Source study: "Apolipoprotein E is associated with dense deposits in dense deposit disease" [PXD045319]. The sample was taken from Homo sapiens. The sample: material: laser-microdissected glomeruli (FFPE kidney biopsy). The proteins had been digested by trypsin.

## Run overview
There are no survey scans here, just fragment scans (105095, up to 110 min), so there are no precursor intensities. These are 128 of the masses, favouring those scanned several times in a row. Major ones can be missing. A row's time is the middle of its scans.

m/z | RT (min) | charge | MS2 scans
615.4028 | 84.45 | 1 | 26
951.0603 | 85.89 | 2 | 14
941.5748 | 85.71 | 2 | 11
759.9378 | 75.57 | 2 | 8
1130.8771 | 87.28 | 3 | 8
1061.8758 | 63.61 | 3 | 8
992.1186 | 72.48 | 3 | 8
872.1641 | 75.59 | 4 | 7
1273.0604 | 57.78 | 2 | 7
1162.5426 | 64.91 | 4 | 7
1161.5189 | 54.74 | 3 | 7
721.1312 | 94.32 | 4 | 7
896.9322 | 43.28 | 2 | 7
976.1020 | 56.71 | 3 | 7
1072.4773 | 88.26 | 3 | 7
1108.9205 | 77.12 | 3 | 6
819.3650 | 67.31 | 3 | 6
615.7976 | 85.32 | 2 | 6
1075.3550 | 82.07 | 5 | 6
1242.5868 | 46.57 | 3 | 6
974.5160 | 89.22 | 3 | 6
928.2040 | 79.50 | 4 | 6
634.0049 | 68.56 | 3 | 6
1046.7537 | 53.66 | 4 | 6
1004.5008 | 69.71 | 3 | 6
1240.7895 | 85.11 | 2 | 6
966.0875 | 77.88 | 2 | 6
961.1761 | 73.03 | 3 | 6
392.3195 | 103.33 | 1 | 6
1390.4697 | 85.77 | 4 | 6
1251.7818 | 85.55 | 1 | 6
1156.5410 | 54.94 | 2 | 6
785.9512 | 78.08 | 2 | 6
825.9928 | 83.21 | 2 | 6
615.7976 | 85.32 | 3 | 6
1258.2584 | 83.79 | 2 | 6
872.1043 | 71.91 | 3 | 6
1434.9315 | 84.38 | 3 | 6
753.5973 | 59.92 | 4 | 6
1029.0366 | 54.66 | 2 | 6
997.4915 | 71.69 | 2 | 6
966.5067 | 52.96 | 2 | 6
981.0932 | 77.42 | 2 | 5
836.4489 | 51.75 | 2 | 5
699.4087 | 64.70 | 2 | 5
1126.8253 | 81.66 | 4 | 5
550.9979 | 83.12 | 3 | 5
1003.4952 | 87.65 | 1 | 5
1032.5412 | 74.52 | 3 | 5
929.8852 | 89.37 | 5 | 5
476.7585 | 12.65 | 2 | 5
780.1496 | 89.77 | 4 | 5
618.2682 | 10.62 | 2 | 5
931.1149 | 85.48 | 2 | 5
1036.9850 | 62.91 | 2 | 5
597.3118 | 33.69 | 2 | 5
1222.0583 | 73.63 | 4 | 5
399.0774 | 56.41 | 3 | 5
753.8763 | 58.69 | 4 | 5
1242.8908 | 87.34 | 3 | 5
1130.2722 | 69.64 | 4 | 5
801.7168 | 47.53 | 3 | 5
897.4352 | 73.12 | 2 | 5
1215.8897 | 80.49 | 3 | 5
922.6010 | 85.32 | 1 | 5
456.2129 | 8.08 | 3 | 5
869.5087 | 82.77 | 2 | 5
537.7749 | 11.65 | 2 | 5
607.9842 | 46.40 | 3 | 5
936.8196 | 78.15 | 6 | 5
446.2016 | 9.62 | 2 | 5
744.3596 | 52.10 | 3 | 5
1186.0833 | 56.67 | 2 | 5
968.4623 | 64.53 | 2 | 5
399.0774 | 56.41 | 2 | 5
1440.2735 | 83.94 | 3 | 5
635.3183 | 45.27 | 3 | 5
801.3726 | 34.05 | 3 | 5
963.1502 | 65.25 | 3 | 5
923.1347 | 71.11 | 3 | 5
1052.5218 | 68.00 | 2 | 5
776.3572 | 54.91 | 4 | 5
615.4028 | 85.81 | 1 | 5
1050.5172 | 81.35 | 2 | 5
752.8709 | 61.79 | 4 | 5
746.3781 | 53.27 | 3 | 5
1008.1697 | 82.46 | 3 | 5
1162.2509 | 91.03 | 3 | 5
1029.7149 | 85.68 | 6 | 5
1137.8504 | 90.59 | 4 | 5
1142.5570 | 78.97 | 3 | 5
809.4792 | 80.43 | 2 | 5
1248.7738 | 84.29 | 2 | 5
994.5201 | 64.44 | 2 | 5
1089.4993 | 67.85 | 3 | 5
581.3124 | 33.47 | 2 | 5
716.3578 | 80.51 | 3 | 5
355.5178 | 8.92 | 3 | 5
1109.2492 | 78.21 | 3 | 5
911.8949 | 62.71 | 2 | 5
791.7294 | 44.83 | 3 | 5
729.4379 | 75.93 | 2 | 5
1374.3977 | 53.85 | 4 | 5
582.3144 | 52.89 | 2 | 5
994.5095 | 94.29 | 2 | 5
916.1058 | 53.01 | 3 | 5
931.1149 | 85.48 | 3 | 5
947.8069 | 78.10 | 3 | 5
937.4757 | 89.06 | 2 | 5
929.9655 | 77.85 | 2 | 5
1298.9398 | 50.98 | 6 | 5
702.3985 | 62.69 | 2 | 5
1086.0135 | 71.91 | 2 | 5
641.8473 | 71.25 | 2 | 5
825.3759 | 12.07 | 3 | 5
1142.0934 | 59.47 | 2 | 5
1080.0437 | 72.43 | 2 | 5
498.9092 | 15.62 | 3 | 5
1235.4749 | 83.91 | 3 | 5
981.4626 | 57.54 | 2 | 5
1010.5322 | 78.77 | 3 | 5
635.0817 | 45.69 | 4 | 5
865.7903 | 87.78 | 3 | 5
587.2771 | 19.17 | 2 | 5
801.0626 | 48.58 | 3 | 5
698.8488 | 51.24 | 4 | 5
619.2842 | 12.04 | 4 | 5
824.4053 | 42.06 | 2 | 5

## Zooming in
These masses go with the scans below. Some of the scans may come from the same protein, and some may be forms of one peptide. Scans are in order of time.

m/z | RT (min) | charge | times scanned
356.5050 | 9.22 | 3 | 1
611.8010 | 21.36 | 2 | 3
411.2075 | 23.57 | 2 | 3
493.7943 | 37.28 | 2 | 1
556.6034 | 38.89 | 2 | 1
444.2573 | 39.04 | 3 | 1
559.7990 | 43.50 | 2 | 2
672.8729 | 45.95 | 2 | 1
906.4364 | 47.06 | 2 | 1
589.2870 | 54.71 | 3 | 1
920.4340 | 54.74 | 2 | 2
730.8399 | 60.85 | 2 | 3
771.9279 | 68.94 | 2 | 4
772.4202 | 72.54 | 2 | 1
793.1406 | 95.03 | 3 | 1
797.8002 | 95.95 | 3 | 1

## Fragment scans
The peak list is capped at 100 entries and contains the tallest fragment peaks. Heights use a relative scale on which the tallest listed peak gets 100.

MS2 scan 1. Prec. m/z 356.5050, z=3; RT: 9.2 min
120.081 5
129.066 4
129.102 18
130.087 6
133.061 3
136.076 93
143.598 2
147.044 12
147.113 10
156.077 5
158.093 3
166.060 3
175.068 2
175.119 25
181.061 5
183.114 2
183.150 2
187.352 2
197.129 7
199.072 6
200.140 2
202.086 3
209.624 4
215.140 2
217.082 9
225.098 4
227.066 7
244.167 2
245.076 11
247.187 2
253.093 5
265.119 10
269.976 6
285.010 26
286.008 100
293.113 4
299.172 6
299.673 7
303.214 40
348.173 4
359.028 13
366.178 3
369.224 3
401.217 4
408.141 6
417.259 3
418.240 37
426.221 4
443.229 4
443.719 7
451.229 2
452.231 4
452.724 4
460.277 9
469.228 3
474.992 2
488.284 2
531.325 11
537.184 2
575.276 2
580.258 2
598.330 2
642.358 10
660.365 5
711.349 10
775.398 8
Call: YEDEISK(fo)R (prob. 0.45); or YEDEIS(fo)KR (prob. 0.45)
Same sequence; the site is what is uncertain.
Protein: Keratin, type II cytoskeletal 80 (KRT80, Q6KB66) (or a close relative), a common contaminant
Peaks accounted for (first sequence):
136.076 → imm Y
158.093 → y(1)-NH3+
175.119 → y(1)+
209.624 → y(3)++
265.119 → a(2)+
293.113 → b(2)+
401.217 → y(3)-NH3+
408.141 → b(3)+
418.240 → y(3)+
443.719 → y(7)-H2O++
452.724 → y(7)++
531.325 → y(4)+
537.184 → b(4)+
642.358 → y(5)-H2O+
660.365 → y(5)+
775.398 → y(6)+

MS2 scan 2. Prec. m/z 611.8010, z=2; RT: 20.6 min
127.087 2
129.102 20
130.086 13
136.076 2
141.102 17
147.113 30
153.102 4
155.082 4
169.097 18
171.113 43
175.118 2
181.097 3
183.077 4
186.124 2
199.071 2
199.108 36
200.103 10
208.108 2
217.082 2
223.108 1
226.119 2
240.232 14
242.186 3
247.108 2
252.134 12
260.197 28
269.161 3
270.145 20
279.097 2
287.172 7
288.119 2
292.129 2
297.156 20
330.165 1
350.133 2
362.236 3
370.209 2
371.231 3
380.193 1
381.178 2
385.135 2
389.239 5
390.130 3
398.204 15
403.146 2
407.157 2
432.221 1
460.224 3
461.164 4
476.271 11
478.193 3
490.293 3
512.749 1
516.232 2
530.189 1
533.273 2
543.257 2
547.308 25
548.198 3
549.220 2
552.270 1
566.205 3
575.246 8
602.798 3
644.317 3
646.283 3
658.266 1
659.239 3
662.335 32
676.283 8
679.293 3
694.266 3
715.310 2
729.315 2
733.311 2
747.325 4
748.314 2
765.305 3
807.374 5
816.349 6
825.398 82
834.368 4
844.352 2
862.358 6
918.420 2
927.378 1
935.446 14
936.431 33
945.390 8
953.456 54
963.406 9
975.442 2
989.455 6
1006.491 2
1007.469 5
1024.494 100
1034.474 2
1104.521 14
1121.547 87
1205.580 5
Call: TPAQYDASELK (prob. 0.99)
Protein: Annexin A2 (ANXA2, P07355) (or a close relative)
Peaks accounted for:
129.102 → y(1)-H2O+
130.086 → y(1)-NH3+
136.076 → imm Y
141.102 → int. PA-CO
147.113 → y(1)+
169.097 → int. PA
171.113 → a(2)+
181.097 → b(2)-H2O+
199.071 → int. SE-H2O
199.108 → b(2)+
200.103 → int. AQ
217.082 → int. SE
242.186 → y(2)-H2O+
252.134 → b(3)-H2O+
260.197 → y(2)+
270.145 → b(3)+
279.097 → int. YD
288.119 → int. ASE
292.129 → int. QY
297.156 → int. PAQ
330.165 → int. SEL
350.133 → int. YDA
370.209 → a(4)+
371.231 → y(3)-H2O+
380.193 → b(4)-H2O+
381.178 → b(4)-NH3+
389.239 → y(3)+
398.204 → b(4)+
403.146 → int. DASE
407.157 → int. QYD
476.271 → y(4)+
478.193 → int. AQYD
512.749 → y(9)++
543.257 → b(5)-H2O+
547.308 → y(5)+
552.270 → y(10)-H2O++
575.246 → int. PAQYD
602.798 → prec-H2O++
646.283 → int. PAQYDA
662.335 → y(6)+
729.315 → b(7)-H2O+
747.325 → b(7)+
816.349 → b(8)-H2O+
825.398 → y(7)+
834.368 → b(8)+
935.446 → y(8)-H2O+
936.431 → y(8)-NH3+
945.390 → b(9)-H2O+
953.456 → y(8)+
963.406 → b(9)+
1006.491 → y(9)-H2O+
1007.469 → y(9)-NH3+
1024.494 → y(9)+
1104.521 → y(10)-NH3+
1121.547 → y(10)+

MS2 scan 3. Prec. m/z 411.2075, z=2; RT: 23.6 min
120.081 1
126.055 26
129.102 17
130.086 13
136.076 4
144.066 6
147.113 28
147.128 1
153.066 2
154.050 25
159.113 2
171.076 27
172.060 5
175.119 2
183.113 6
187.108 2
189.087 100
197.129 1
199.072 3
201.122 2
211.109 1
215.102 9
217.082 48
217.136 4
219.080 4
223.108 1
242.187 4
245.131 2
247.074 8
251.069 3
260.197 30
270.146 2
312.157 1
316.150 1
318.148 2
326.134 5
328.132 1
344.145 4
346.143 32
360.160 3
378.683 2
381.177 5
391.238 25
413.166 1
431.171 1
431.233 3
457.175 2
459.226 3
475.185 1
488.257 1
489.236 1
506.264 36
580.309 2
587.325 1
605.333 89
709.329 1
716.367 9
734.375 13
Call: SEVDMLK (prob. 0.99)
Protein: Annexin A2 (ANXA2, P07355) (or a close relative)
Peaks accounted for:
129.102 → y(1)-H2O+
130.086 → y(1)-NH3+
147.113 → y(1)+
187.108 → int. VD-CO
189.087 → a(2)+
199.072 → b(2)-H2O+
215.102 → int. VD
217.082 → b(2)+
217.136 → int. ML-CO
219.080 → int. DM-CO
242.187 → y(2)-H2O+
245.131 → int. ML
247.074 → int. DM
260.197 → y(2)+
316.150 → b(3)+
326.134 → int. EVD-H2O
344.145 → int. EVD
346.143 → int. VDM
360.160 → int. DML
391.238 → y(3)+
413.166 → b(4)-H2O+
459.226 → int. VDML
475.185 → int. EVDM
488.257 → y(4)-H2O+
489.236 → y(4)-NH3+
506.264 → y(4)+
587.325 → y(5)-H2O+
605.333 → y(5)+
716.367 → y(6)-H2O+
734.375 → y(6)+

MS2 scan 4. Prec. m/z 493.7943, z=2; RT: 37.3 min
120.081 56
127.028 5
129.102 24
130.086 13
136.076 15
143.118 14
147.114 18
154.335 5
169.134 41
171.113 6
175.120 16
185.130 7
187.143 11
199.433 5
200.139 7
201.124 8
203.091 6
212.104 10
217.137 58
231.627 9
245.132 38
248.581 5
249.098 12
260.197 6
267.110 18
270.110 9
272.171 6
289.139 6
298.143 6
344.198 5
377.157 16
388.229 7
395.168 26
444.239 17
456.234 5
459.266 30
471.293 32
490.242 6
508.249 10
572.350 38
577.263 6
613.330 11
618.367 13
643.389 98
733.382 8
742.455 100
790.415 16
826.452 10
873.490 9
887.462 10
Call: LMVALAK(fo)GR (prob. 0.90)
Protein: Annexin A2 (ANXA2, P07355) (or a close relative)
Peaks accounted for:
143.118 → int. VA-CO
171.113 → int. VA
175.120 → y(1)+
185.130 → int. AL
217.137 → a(2)+
245.132 → b(2)+
344.198 → b(3)+
388.229 → y(3)+
459.266 → y(4)+
572.350 → y(5)+
643.389 → y(6)+
742.455 → y(7)+
873.490 → y(8)+

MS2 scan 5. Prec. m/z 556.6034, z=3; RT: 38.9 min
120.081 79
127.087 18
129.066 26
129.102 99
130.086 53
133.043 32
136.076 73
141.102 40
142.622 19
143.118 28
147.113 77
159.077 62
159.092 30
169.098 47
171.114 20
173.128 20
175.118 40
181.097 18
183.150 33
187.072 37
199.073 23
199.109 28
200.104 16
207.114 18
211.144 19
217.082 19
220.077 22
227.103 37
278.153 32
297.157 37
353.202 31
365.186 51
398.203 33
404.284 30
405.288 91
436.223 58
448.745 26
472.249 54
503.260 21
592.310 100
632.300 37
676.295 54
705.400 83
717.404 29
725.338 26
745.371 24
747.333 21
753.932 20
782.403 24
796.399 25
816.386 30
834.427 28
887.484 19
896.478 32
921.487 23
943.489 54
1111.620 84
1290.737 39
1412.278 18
Against scan 2, this peptide measures about 445.20 Da heavier. The peaks in common include that scan's b(2)+, b(4)+, b(7)+ and y(1)+. Shifted by that mass: that scan's y(2)+ to 705.400 (y(6)+ here).
Call: TPAQYDASELK(fo)ASMK (prob. 0.90)
Protein: Annexin A2 (ANXA2, P07355) (or a close relative)
Peaks accounted for:
129.102 → y(1)-H2O+
130.086 → y(1)-NH3+
136.076 → imm Y
147.113 → y(1)+
171.114 → a(2)+
181.097 → b(2)-H2O+
199.109 → b(2)+
278.153 → y(2)+
297.157 → int. PAQ
353.202 → y(6)++
365.186 → y(3)+
398.203 → b(4)+
436.223 → y(4)+
592.310 → y(5)+
676.295 → b(6)+
705.400 → y(6)+
747.333 → b(7)+

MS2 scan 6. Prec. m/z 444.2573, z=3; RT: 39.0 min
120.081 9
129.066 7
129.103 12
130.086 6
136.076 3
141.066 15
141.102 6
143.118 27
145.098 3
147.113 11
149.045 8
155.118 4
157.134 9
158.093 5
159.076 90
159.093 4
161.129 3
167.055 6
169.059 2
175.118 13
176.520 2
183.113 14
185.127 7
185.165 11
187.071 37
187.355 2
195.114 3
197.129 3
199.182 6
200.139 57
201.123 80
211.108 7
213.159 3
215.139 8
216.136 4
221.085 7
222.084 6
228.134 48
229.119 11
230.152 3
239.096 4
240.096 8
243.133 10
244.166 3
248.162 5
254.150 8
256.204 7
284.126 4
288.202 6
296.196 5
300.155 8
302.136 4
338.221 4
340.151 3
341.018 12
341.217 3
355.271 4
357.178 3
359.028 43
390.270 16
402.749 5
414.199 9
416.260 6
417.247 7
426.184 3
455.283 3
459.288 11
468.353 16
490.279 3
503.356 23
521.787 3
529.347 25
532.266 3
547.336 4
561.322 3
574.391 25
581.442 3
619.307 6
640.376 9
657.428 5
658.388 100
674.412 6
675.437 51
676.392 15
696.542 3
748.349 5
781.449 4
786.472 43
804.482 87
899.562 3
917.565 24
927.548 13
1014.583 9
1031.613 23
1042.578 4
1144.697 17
Call: DALNIETAIK(me)TK (prob. 0.90)
Protein: Annexin A2 (ANXA2, P07355) (or a close relative)
Peaks accounted for:
129.103 → y(1)-H2O+
130.086 → y(1)-NH3+
147.113 → y(1)+
159.076 → a(2)+
169.059 → b(2)-H2O+
187.071 → b(2)+
230.152 → y(2)-H2O+
248.162 → y(2)+
284.126 → int. ETA-H2O
300.155 → b(3)+
302.136 → int. ETA
338.221 → y(6)++
341.217 → int. LNI
357.178 → int. NIE
390.270 → y(3)+
402.749 → y(7)++
414.199 → b(4)+
459.288 → y(8)++
503.356 → y(4)+
574.391 → y(5)+
657.428 → y(6)-H2O+
675.437 → y(6)+
786.472 → y(7)-H2O+
804.482 → y(7)+
899.562 → y(8)-H2O+
917.565 → y(8)+
1014.583 → y(9)-NH3+
1031.613 → y(9)+
1144.697 → y(10)+

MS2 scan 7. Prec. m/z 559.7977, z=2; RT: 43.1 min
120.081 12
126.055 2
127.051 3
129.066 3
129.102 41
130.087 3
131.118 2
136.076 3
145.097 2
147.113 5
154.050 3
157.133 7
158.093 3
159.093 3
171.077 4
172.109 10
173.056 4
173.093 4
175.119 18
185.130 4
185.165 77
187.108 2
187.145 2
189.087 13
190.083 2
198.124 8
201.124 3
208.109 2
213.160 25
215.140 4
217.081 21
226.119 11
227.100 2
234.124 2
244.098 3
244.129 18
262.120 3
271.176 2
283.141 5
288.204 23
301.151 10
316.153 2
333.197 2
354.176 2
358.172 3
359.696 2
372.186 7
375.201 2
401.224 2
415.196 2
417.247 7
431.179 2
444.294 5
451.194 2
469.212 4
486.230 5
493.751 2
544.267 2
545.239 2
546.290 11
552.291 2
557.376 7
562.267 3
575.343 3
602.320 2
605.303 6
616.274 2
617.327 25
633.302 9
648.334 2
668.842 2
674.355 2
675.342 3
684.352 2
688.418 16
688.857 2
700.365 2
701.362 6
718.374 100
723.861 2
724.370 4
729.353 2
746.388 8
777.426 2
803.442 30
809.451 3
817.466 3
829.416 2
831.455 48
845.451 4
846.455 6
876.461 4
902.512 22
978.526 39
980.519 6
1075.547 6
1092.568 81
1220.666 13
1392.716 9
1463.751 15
Compared with scan 3, this peptide measures about 297.18 Da heavier. Shared peaks include that scan's b(2)+ and b(3)+. Shifted by that mass: scan 3's y(1)+ to 444.294 (y(3)+ here), y(2)+ to 557.376 (y(4)+ here), y(3)+ to 688.418 (y(5)+ here), y(4)+ to 803.442 (y(6)+ here), y(5)+ to 902.512 (y(7)+ here).
Call: SEVDMLK(fo)IR (prob. 0.90)
Protein: Annexin A2 (ANXA2, P07355) (or a close relative)
Peaks accounted for:
158.093 → y(1)-NH3+
175.119 → y(1)+
189.087 → a(2)+
217.081 → b(2)+
271.176 → y(2)-NH3+
288.204 → y(2)+
316.153 → b(3)+
431.179 → b(4)+
444.294 → y(3)+
557.376 → y(4)+
688.418 → y(5)+
803.442 → y(6)+
902.512 → y(7)+

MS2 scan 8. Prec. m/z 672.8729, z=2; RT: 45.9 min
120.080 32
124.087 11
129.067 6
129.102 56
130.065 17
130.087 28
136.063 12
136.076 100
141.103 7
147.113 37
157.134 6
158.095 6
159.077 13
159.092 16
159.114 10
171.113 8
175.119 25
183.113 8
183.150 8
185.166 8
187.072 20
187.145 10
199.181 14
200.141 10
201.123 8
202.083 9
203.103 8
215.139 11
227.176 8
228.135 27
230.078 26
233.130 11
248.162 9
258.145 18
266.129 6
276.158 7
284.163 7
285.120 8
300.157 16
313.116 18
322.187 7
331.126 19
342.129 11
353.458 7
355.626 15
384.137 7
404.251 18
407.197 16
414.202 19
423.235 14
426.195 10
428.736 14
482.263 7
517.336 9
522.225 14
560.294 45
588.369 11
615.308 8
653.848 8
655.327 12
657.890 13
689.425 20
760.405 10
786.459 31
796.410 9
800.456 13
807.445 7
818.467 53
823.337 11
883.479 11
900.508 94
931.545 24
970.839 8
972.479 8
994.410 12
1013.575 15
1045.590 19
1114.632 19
Relative to scan 6, this peptide measures about 13.98 Da heavier. The peaks in common include that scan's b(2)+, b(3)+, b(4)+, y(1)+ and y(2)+. Shifted by that mass: that scan's y(3)+ to 404.251, y(4)+ to 517.336, y(5)+ to 588.369, y(6)+ to 689.425, y(7)+ to 818.467.
Call: DALNIETAIK(fo)TK (prob. 0.75); or DALNIETAIKT(fo)K (prob. 0.10)
Same sequence; the site is what is uncertain.
Protein: Annexin A2 (ANXA2, P07355) (or a close relative)
Peaks accounted for (first sequence):
129.102 → y(1)-H2O+
130.087 → y(1)-NH3+
147.113 → y(1)+
159.077 → a(2)+
187.072 → b(2)+
248.162 → y(2)+
300.157 → b(3)+
404.251 → y(3)+
414.202 → b(4)+
517.336 → y(4)+
588.369 → y(5)+
689.425 → y(6)+
800.456 → y(7)-H2O+
818.467 → y(7)+
931.545 → y(8)+
1045.590 → y(9)+

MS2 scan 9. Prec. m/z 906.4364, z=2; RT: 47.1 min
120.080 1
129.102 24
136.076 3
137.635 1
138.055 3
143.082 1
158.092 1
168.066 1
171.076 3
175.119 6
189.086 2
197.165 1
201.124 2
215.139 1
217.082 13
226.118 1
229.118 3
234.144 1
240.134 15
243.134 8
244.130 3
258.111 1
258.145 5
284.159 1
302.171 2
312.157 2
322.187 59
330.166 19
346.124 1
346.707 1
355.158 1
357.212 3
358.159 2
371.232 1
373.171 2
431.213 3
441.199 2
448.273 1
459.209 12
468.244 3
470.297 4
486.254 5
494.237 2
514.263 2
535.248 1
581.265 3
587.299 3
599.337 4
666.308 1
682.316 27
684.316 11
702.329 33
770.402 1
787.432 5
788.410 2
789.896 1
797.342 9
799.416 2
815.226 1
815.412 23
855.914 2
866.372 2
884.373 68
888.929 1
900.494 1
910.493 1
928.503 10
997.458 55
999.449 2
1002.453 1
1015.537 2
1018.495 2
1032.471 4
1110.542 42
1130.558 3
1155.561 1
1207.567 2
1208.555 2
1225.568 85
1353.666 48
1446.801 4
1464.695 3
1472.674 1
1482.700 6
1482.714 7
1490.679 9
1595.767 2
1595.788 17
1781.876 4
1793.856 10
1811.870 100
Call: TDLEKDIISDTSGDFR (prob. 0.99)
Protein: Annexin A2 (ANXA2, P07355) (or a close relative)
Peaks accounted for:
120.080 → imm F
158.092 → y(1)-NH3+
175.119 → y(1)+
189.086 → a(2)+
201.124 → int. IS
215.139 → int. LE-CO
217.082 → b(2)+
229.118 → int. DL
240.134 → int. EK-H2O
243.134 → int. LE
244.130 → int. KD
258.145 → int. EK
302.171 → a(3)+
312.157 → b(3)-H2O+
322.187 → y(2)+
330.166 → b(3)+
357.212 → int. KDI
358.159 → int. DLE
373.171 → int. EKD
431.213 → a(4)+
441.199 → b(4)-H2O+
459.209 → b(4)+
470.297 → int. KDII
486.254 → int. DLEK
494.237 → y(4)+
581.265 → y(5)+
587.299 → b(5)+
682.316 → y(6)+
684.316 → b(6)-H2O+
702.329 → b(6)+
797.342 → y(7)+
815.412 → b(7)+
855.914 → y(15)++
866.372 → y(8)-H2O+
884.373 → y(8)+
910.493 → b(8)-H2O+
928.503 → b(8)+
997.458 → y(9)+
1015.537 → b(9)+
1110.542 → y(10)+
1130.558 → b(10)+
1207.567 → y(11)-H2O+
1225.568 → y(11)+
1353.666 → y(12)+
1464.695 → y(13)-H2O+
1472.674 → b(14)-H2O+
1482.714 → y(13)+
1490.679 → b(14)+
1595.788 → y(14)+
1811.870 → prec+

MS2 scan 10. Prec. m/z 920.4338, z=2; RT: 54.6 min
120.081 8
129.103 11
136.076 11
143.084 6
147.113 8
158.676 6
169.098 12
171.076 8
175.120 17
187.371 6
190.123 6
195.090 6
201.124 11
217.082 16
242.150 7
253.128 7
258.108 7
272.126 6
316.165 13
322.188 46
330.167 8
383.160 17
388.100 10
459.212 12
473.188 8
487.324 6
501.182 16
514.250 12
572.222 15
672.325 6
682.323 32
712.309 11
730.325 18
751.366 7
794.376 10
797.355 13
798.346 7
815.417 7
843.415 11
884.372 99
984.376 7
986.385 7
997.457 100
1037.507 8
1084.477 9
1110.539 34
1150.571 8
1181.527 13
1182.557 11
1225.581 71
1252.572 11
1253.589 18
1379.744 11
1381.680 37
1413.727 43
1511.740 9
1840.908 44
Against scan 9, the neutral mass is about 27.99 Da heavier. Shared peaks include scan 9's y(1)+, y(2)+, y(6)+, y(7)+, y(8)+, y(9)+, y(10)+ and y(11)+. Shifted by that mass: that scan's b(6)+ to 730.325, b(7)+ to 843.415, y(12)+ to 1381.680.
Call: TDLEK(fo)DIISDTSGDFR (prob. 0.90)
Protein: Annexin A2 (ANXA2, P07355) (or a close relative)
Peaks accounted for:
120.081 → imm F
175.120 → y(1)+
201.124 → int. IS
217.082 → b(2)+
272.126 → int. K(fo)D
322.188 → y(2)+
330.167 → b(3)+
459.212 → b(4)+
514.250 → int. DLEK(fo)
682.323 → y(6)+
712.309 → b(6)-H2O+
730.325 → b(6)+
797.355 → y(7)+
815.417 → a(7)+
843.415 → b(7)+
884.372 → y(8)+
997.457 → y(9)+
1110.539 → y(10)+
1225.581 → y(11)+
1381.680 → y(12)+

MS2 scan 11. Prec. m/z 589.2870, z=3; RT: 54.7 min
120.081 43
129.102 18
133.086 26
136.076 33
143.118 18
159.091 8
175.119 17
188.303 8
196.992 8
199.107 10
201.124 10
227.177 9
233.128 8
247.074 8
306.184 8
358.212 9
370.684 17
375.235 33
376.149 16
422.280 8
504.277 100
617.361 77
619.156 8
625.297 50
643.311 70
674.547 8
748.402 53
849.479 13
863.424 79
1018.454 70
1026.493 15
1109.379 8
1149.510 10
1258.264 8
Call: YK(me)SYSPYDMLESIR (prob. 0.85)
Protein: Annexin A2 (ANXA2, P07355) (or a close relative)
Peaks accounted for:
136.076 → imm Y
175.119 → y(1)+
201.124 → int. SI
247.074 → int. DM
306.184 → b(2)+
358.212 → y(3)-NH3+
370.684 → b(6)++
375.235 → y(3)+
376.149 → int. PYD
504.277 → y(4)+
617.361 → y(5)+
625.297 → b(5)-H2O+
643.311 → b(5)+
748.402 → y(6)+
863.424 → y(7)+
1018.454 → b(8)+
1026.493 → y(8)+

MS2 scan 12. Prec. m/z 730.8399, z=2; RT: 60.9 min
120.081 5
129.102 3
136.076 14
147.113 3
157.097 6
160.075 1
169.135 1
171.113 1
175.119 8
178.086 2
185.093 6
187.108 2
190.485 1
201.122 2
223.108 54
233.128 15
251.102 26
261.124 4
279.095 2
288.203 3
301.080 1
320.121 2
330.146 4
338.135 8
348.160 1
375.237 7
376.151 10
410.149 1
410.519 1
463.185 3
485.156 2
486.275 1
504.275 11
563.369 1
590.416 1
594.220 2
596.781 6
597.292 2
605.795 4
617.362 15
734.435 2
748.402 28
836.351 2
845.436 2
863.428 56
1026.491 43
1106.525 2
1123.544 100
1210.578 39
Relative to scan 11, the neutral mass is about 305.17 Da lighter. Recurring here: scan 11's y(1)+, y(3)+, y(4)+, y(5)+, y(6)+, y(7)+ and y(8)+. Shifted by that mass: scan 11's b(5)+ to 338.135 (b(3)+ here).
Call: SYSPYDMLESIR (prob. 0.99)
Protein: Annexin A2 (ANXA2, P07355) (or a close relative)
Peaks accounted for:
136.076 → imm Y
157.097 → int. SP-CO
175.119 → y(1)+
185.093 → int. SP
201.122 → int. SI
223.108 → a(2)+
233.128 → int. PY-CO
251.102 → b(2)+
261.124 → int. PY
279.095 → int. YD
288.203 → y(2)+
320.121 → b(3)-H2O+
338.135 → b(3)+
375.237 → y(3)+
376.151 → int. PYD
463.185 → int. SPYD
504.275 → y(4)+
596.781 → y(10)-H2O++
605.795 → y(10)++
617.362 → y(5)+
748.402 → y(6)+
863.428 → y(7)+
1026.491 → y(8)+
1106.525 → y(9)-NH3+
1123.544 → y(9)+
1210.578 → y(10)+

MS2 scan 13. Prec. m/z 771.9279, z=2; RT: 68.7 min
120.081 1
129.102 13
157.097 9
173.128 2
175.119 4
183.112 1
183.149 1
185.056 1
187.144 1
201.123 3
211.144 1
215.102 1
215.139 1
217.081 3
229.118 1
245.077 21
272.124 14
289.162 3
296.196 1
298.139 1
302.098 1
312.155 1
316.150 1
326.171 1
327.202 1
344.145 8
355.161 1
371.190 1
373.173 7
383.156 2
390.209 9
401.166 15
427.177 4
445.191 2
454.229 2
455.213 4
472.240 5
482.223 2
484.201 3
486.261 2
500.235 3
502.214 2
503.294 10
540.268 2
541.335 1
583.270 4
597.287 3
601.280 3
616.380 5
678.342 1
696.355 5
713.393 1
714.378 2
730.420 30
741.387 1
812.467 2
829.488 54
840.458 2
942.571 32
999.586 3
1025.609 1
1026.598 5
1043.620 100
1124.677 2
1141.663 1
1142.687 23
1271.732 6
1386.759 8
Call: GVDEVTIVNILTNR (prob. 0.99)
Protein: Annexin A2 (ANXA2, P07355)
Peaks accounted for:
129.102 → a(2)+
157.097 → b(2)+
173.128 → int. VT-CO
175.119 → y(1)+
183.112 → int. VT-H2O
187.144 → int. TI-CO
201.123 → int. VT
215.102 → int. VD
215.139 → int. TI
217.081 → int. DE-CO
229.118 → int. EV
245.077 → int. DE
272.124 → b(3)+
289.162 → y(2)+
327.202 → int. IVN
344.145 → int. VDE
373.173 → a(4)+
383.156 → b(4)-H2O+
390.209 → y(3)+
401.166 → b(4)+
445.191 → int. DEVT
472.240 → a(5)+
482.223 → b(5)-H2O+
486.261 → y(4)-NH3+
500.235 → b(5)+
503.294 → y(4)+
583.270 → b(6)-H2O+
601.280 → b(6)+
616.380 → y(5)+
696.355 → b(7)-H2O+
713.393 → y(6)-NH3+
730.420 → y(6)+
812.467 → y(7)-NH3+
829.488 → y(7)+
942.571 → y(8)+
1025.609 → y(9)-H2O+
1026.598 → y(9)-NH3+
1043.620 → y(9)+
1124.677 → y(10)-H2O+
1142.687 → y(10)+
1271.732 → y(11)+
1386.759 → y(12)+

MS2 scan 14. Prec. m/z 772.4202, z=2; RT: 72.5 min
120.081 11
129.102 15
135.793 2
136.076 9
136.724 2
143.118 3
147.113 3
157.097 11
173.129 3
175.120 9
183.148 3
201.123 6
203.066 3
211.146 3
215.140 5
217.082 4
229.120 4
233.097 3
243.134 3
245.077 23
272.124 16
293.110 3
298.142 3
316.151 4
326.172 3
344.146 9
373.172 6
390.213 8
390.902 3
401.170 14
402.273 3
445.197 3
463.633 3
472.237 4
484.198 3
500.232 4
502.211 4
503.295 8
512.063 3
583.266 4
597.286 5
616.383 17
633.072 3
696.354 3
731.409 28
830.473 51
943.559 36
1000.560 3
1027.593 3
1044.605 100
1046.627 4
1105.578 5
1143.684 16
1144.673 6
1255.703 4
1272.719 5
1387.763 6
Relative to scan 13, the neutral mass is about 0.98 Da heavier. Recurring here: that scan's b(2)+, b(3)+, b(4)+, b(5)+, y(1)+, y(3)+, y(4)+ and y(5)+. Shifted by that mass: scan 13's y(6)+ to 731.409, y(7)+ to 830.473, y(8)+ to 943.559, y(9)+ to 1044.605, y(10)+ to 1143.684.
Call: GVDEVTIVN(deam)ILTNR (prob. 0.99)
Protein: Annexin A2 (ANXA2, P07355)
Peaks accounted for:
129.102 → a(2)+
157.097 → b(2)+
173.129 → int. VT-CO
175.120 → y(1)+
201.123 → int. VT
215.140 → int. TI
217.082 → int. DE-CO
229.120 → int. EV
245.077 → int. DE
272.124 → b(3)+
344.146 → int. VDE
373.172 → a(4)+
390.213 → y(3)+
401.170 → b(4)+
445.197 → int. DEVT
500.232 → b(5)+
503.295 → y(4)+
583.266 → b(6)-H2O+
616.383 → y(5)+
696.354 → b(7)-H2O+
731.409 → y(6)+
830.473 → y(7)+
943.559 → y(8)+
1027.593 → y(9)-NH3+
1044.605 → y(9)+
1143.684 → y(10)+
1255.703 → b(12)+
1272.719 → y(11)+
1387.763 → y(12)+

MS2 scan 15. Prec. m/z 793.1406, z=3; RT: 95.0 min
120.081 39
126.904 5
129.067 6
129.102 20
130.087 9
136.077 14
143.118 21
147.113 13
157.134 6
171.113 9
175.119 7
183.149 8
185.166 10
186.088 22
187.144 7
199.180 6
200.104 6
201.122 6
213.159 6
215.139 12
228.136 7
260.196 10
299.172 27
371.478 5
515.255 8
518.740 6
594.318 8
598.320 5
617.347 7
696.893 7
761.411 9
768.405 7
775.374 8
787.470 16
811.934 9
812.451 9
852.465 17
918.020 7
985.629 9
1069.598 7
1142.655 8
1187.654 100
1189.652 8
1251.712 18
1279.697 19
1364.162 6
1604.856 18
Call: ELASALK(me)SALSGHLETVILGLLK (prob. 0.30); or E(me)LASALKSALSGHLETVILGLLK (prob. 0.10)
Same sequence; the site is what is uncertain.
Protein: Annexin A2 (ANXA2, P07355) (or a close relative), if the peptide is right
Peaks accounted for (first sequence):
129.102 → y(1)-H2O+
130.087 → y(1)-NH3+
147.113 → y(1)+
187.144 → y(3)++
215.139 → a(2)+
260.196 → y(2)+
696.893 → b(14)++
761.411 → b(15)++
787.470 → prec-NH3+++
811.934 → b(16)++
852.465 → b(17)-H2O++
918.020 → b(18)++
985.629 → y(9)+
1251.712 → a(13)+
1279.697 → b(13)+
1604.856 → b(16)-H2O+

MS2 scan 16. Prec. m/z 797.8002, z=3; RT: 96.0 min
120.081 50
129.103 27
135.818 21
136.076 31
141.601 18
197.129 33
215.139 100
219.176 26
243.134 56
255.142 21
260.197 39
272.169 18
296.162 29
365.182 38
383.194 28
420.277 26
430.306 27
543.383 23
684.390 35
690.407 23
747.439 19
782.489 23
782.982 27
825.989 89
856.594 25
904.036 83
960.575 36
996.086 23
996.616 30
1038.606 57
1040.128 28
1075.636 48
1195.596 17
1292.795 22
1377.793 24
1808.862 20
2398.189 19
Call: ELASALK(fo)SALSGHLETVILGLLK (prob. 0.90)
Protein: Annexin A2 (ANXA2, P07355) (or a close relative)
Peaks accounted for:
129.103 → y(1)-H2O+
215.139 → a(2)+
243.134 → b(2)+
260.197 → y(2)+
296.162 → b(3)-H2O+
383.194 → b(4)-H2O+
420.277 → y(8)-NH3++
430.306 → y(4)+
543.383 → y(5)+
690.407 → y(13)++
782.489 → y(15)++
825.989 → y(16)++
856.594 → y(8)+
904.036 → y(17)++
960.575 → y(18)++
996.086 → y(19)++
1292.795 → y(12)+

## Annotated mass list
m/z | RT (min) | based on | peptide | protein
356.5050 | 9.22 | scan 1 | YEDEISK(fo)R (site uncertain) | KRT80 (or a close relative), a contaminant
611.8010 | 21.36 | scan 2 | TPAQYDASELK | ANXA2 (or a close relative)
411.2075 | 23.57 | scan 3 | SEVDMLK | ANXA2 (or a close relative)
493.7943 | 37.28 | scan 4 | LMVALAK(fo)GR | ANXA2 (or a close relative)
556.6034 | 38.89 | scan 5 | TPAQYDASELK(fo)ASMK | ANXA2 (or a close relative)
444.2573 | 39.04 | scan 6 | DALNIETAIK(me)TK | ANXA2 (or a close relative)
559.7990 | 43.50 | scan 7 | SEVDMLK(fo)IR | ANXA2 (or a close relative)
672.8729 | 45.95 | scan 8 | DALNIETAIK(fo)TK (site uncertain) | ANXA2 (or a close relative)
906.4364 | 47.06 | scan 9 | TDLEKDIISDTSGDFR | ANXA2 (or a close relative)
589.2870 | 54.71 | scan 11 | YK(me)SYSPYDMLESIR | ANXA2 (or a close relative)
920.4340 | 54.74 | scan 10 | TDLEK(fo)DIISDTSGDFR | ANXA2 (or a close relative)
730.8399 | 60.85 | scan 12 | SYSPYDMLESIR | ANXA2 (or a close relative)
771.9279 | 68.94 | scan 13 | GVDEVTIVNILTNR | ANXA2
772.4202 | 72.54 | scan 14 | GVDEVTIVN(deam)ILTNR | ANXA2
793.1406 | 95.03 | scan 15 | ELASALK(me)SALSGHLETVILGLLK (only a guess) | ANXA2 (or a close relative), if the peptide is right
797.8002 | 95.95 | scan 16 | ELASALK(fo)SALSGHLETVILGLLK | ANXA2 (or a close relative)

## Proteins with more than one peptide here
- Scans 2, 3, 4, 5, 6, 7, 8, 9, 10, 11, 12, 13, 14 and 16: 11 peptides of Annexin A2 (ANXA2, P07355). These scans cover residues 38-63, 82-119, 153-168, 170-178, 232-245 and 296-304 of its 339 residues. 10 of the peptides could also come from a close relative. Scan 15 may belong here too.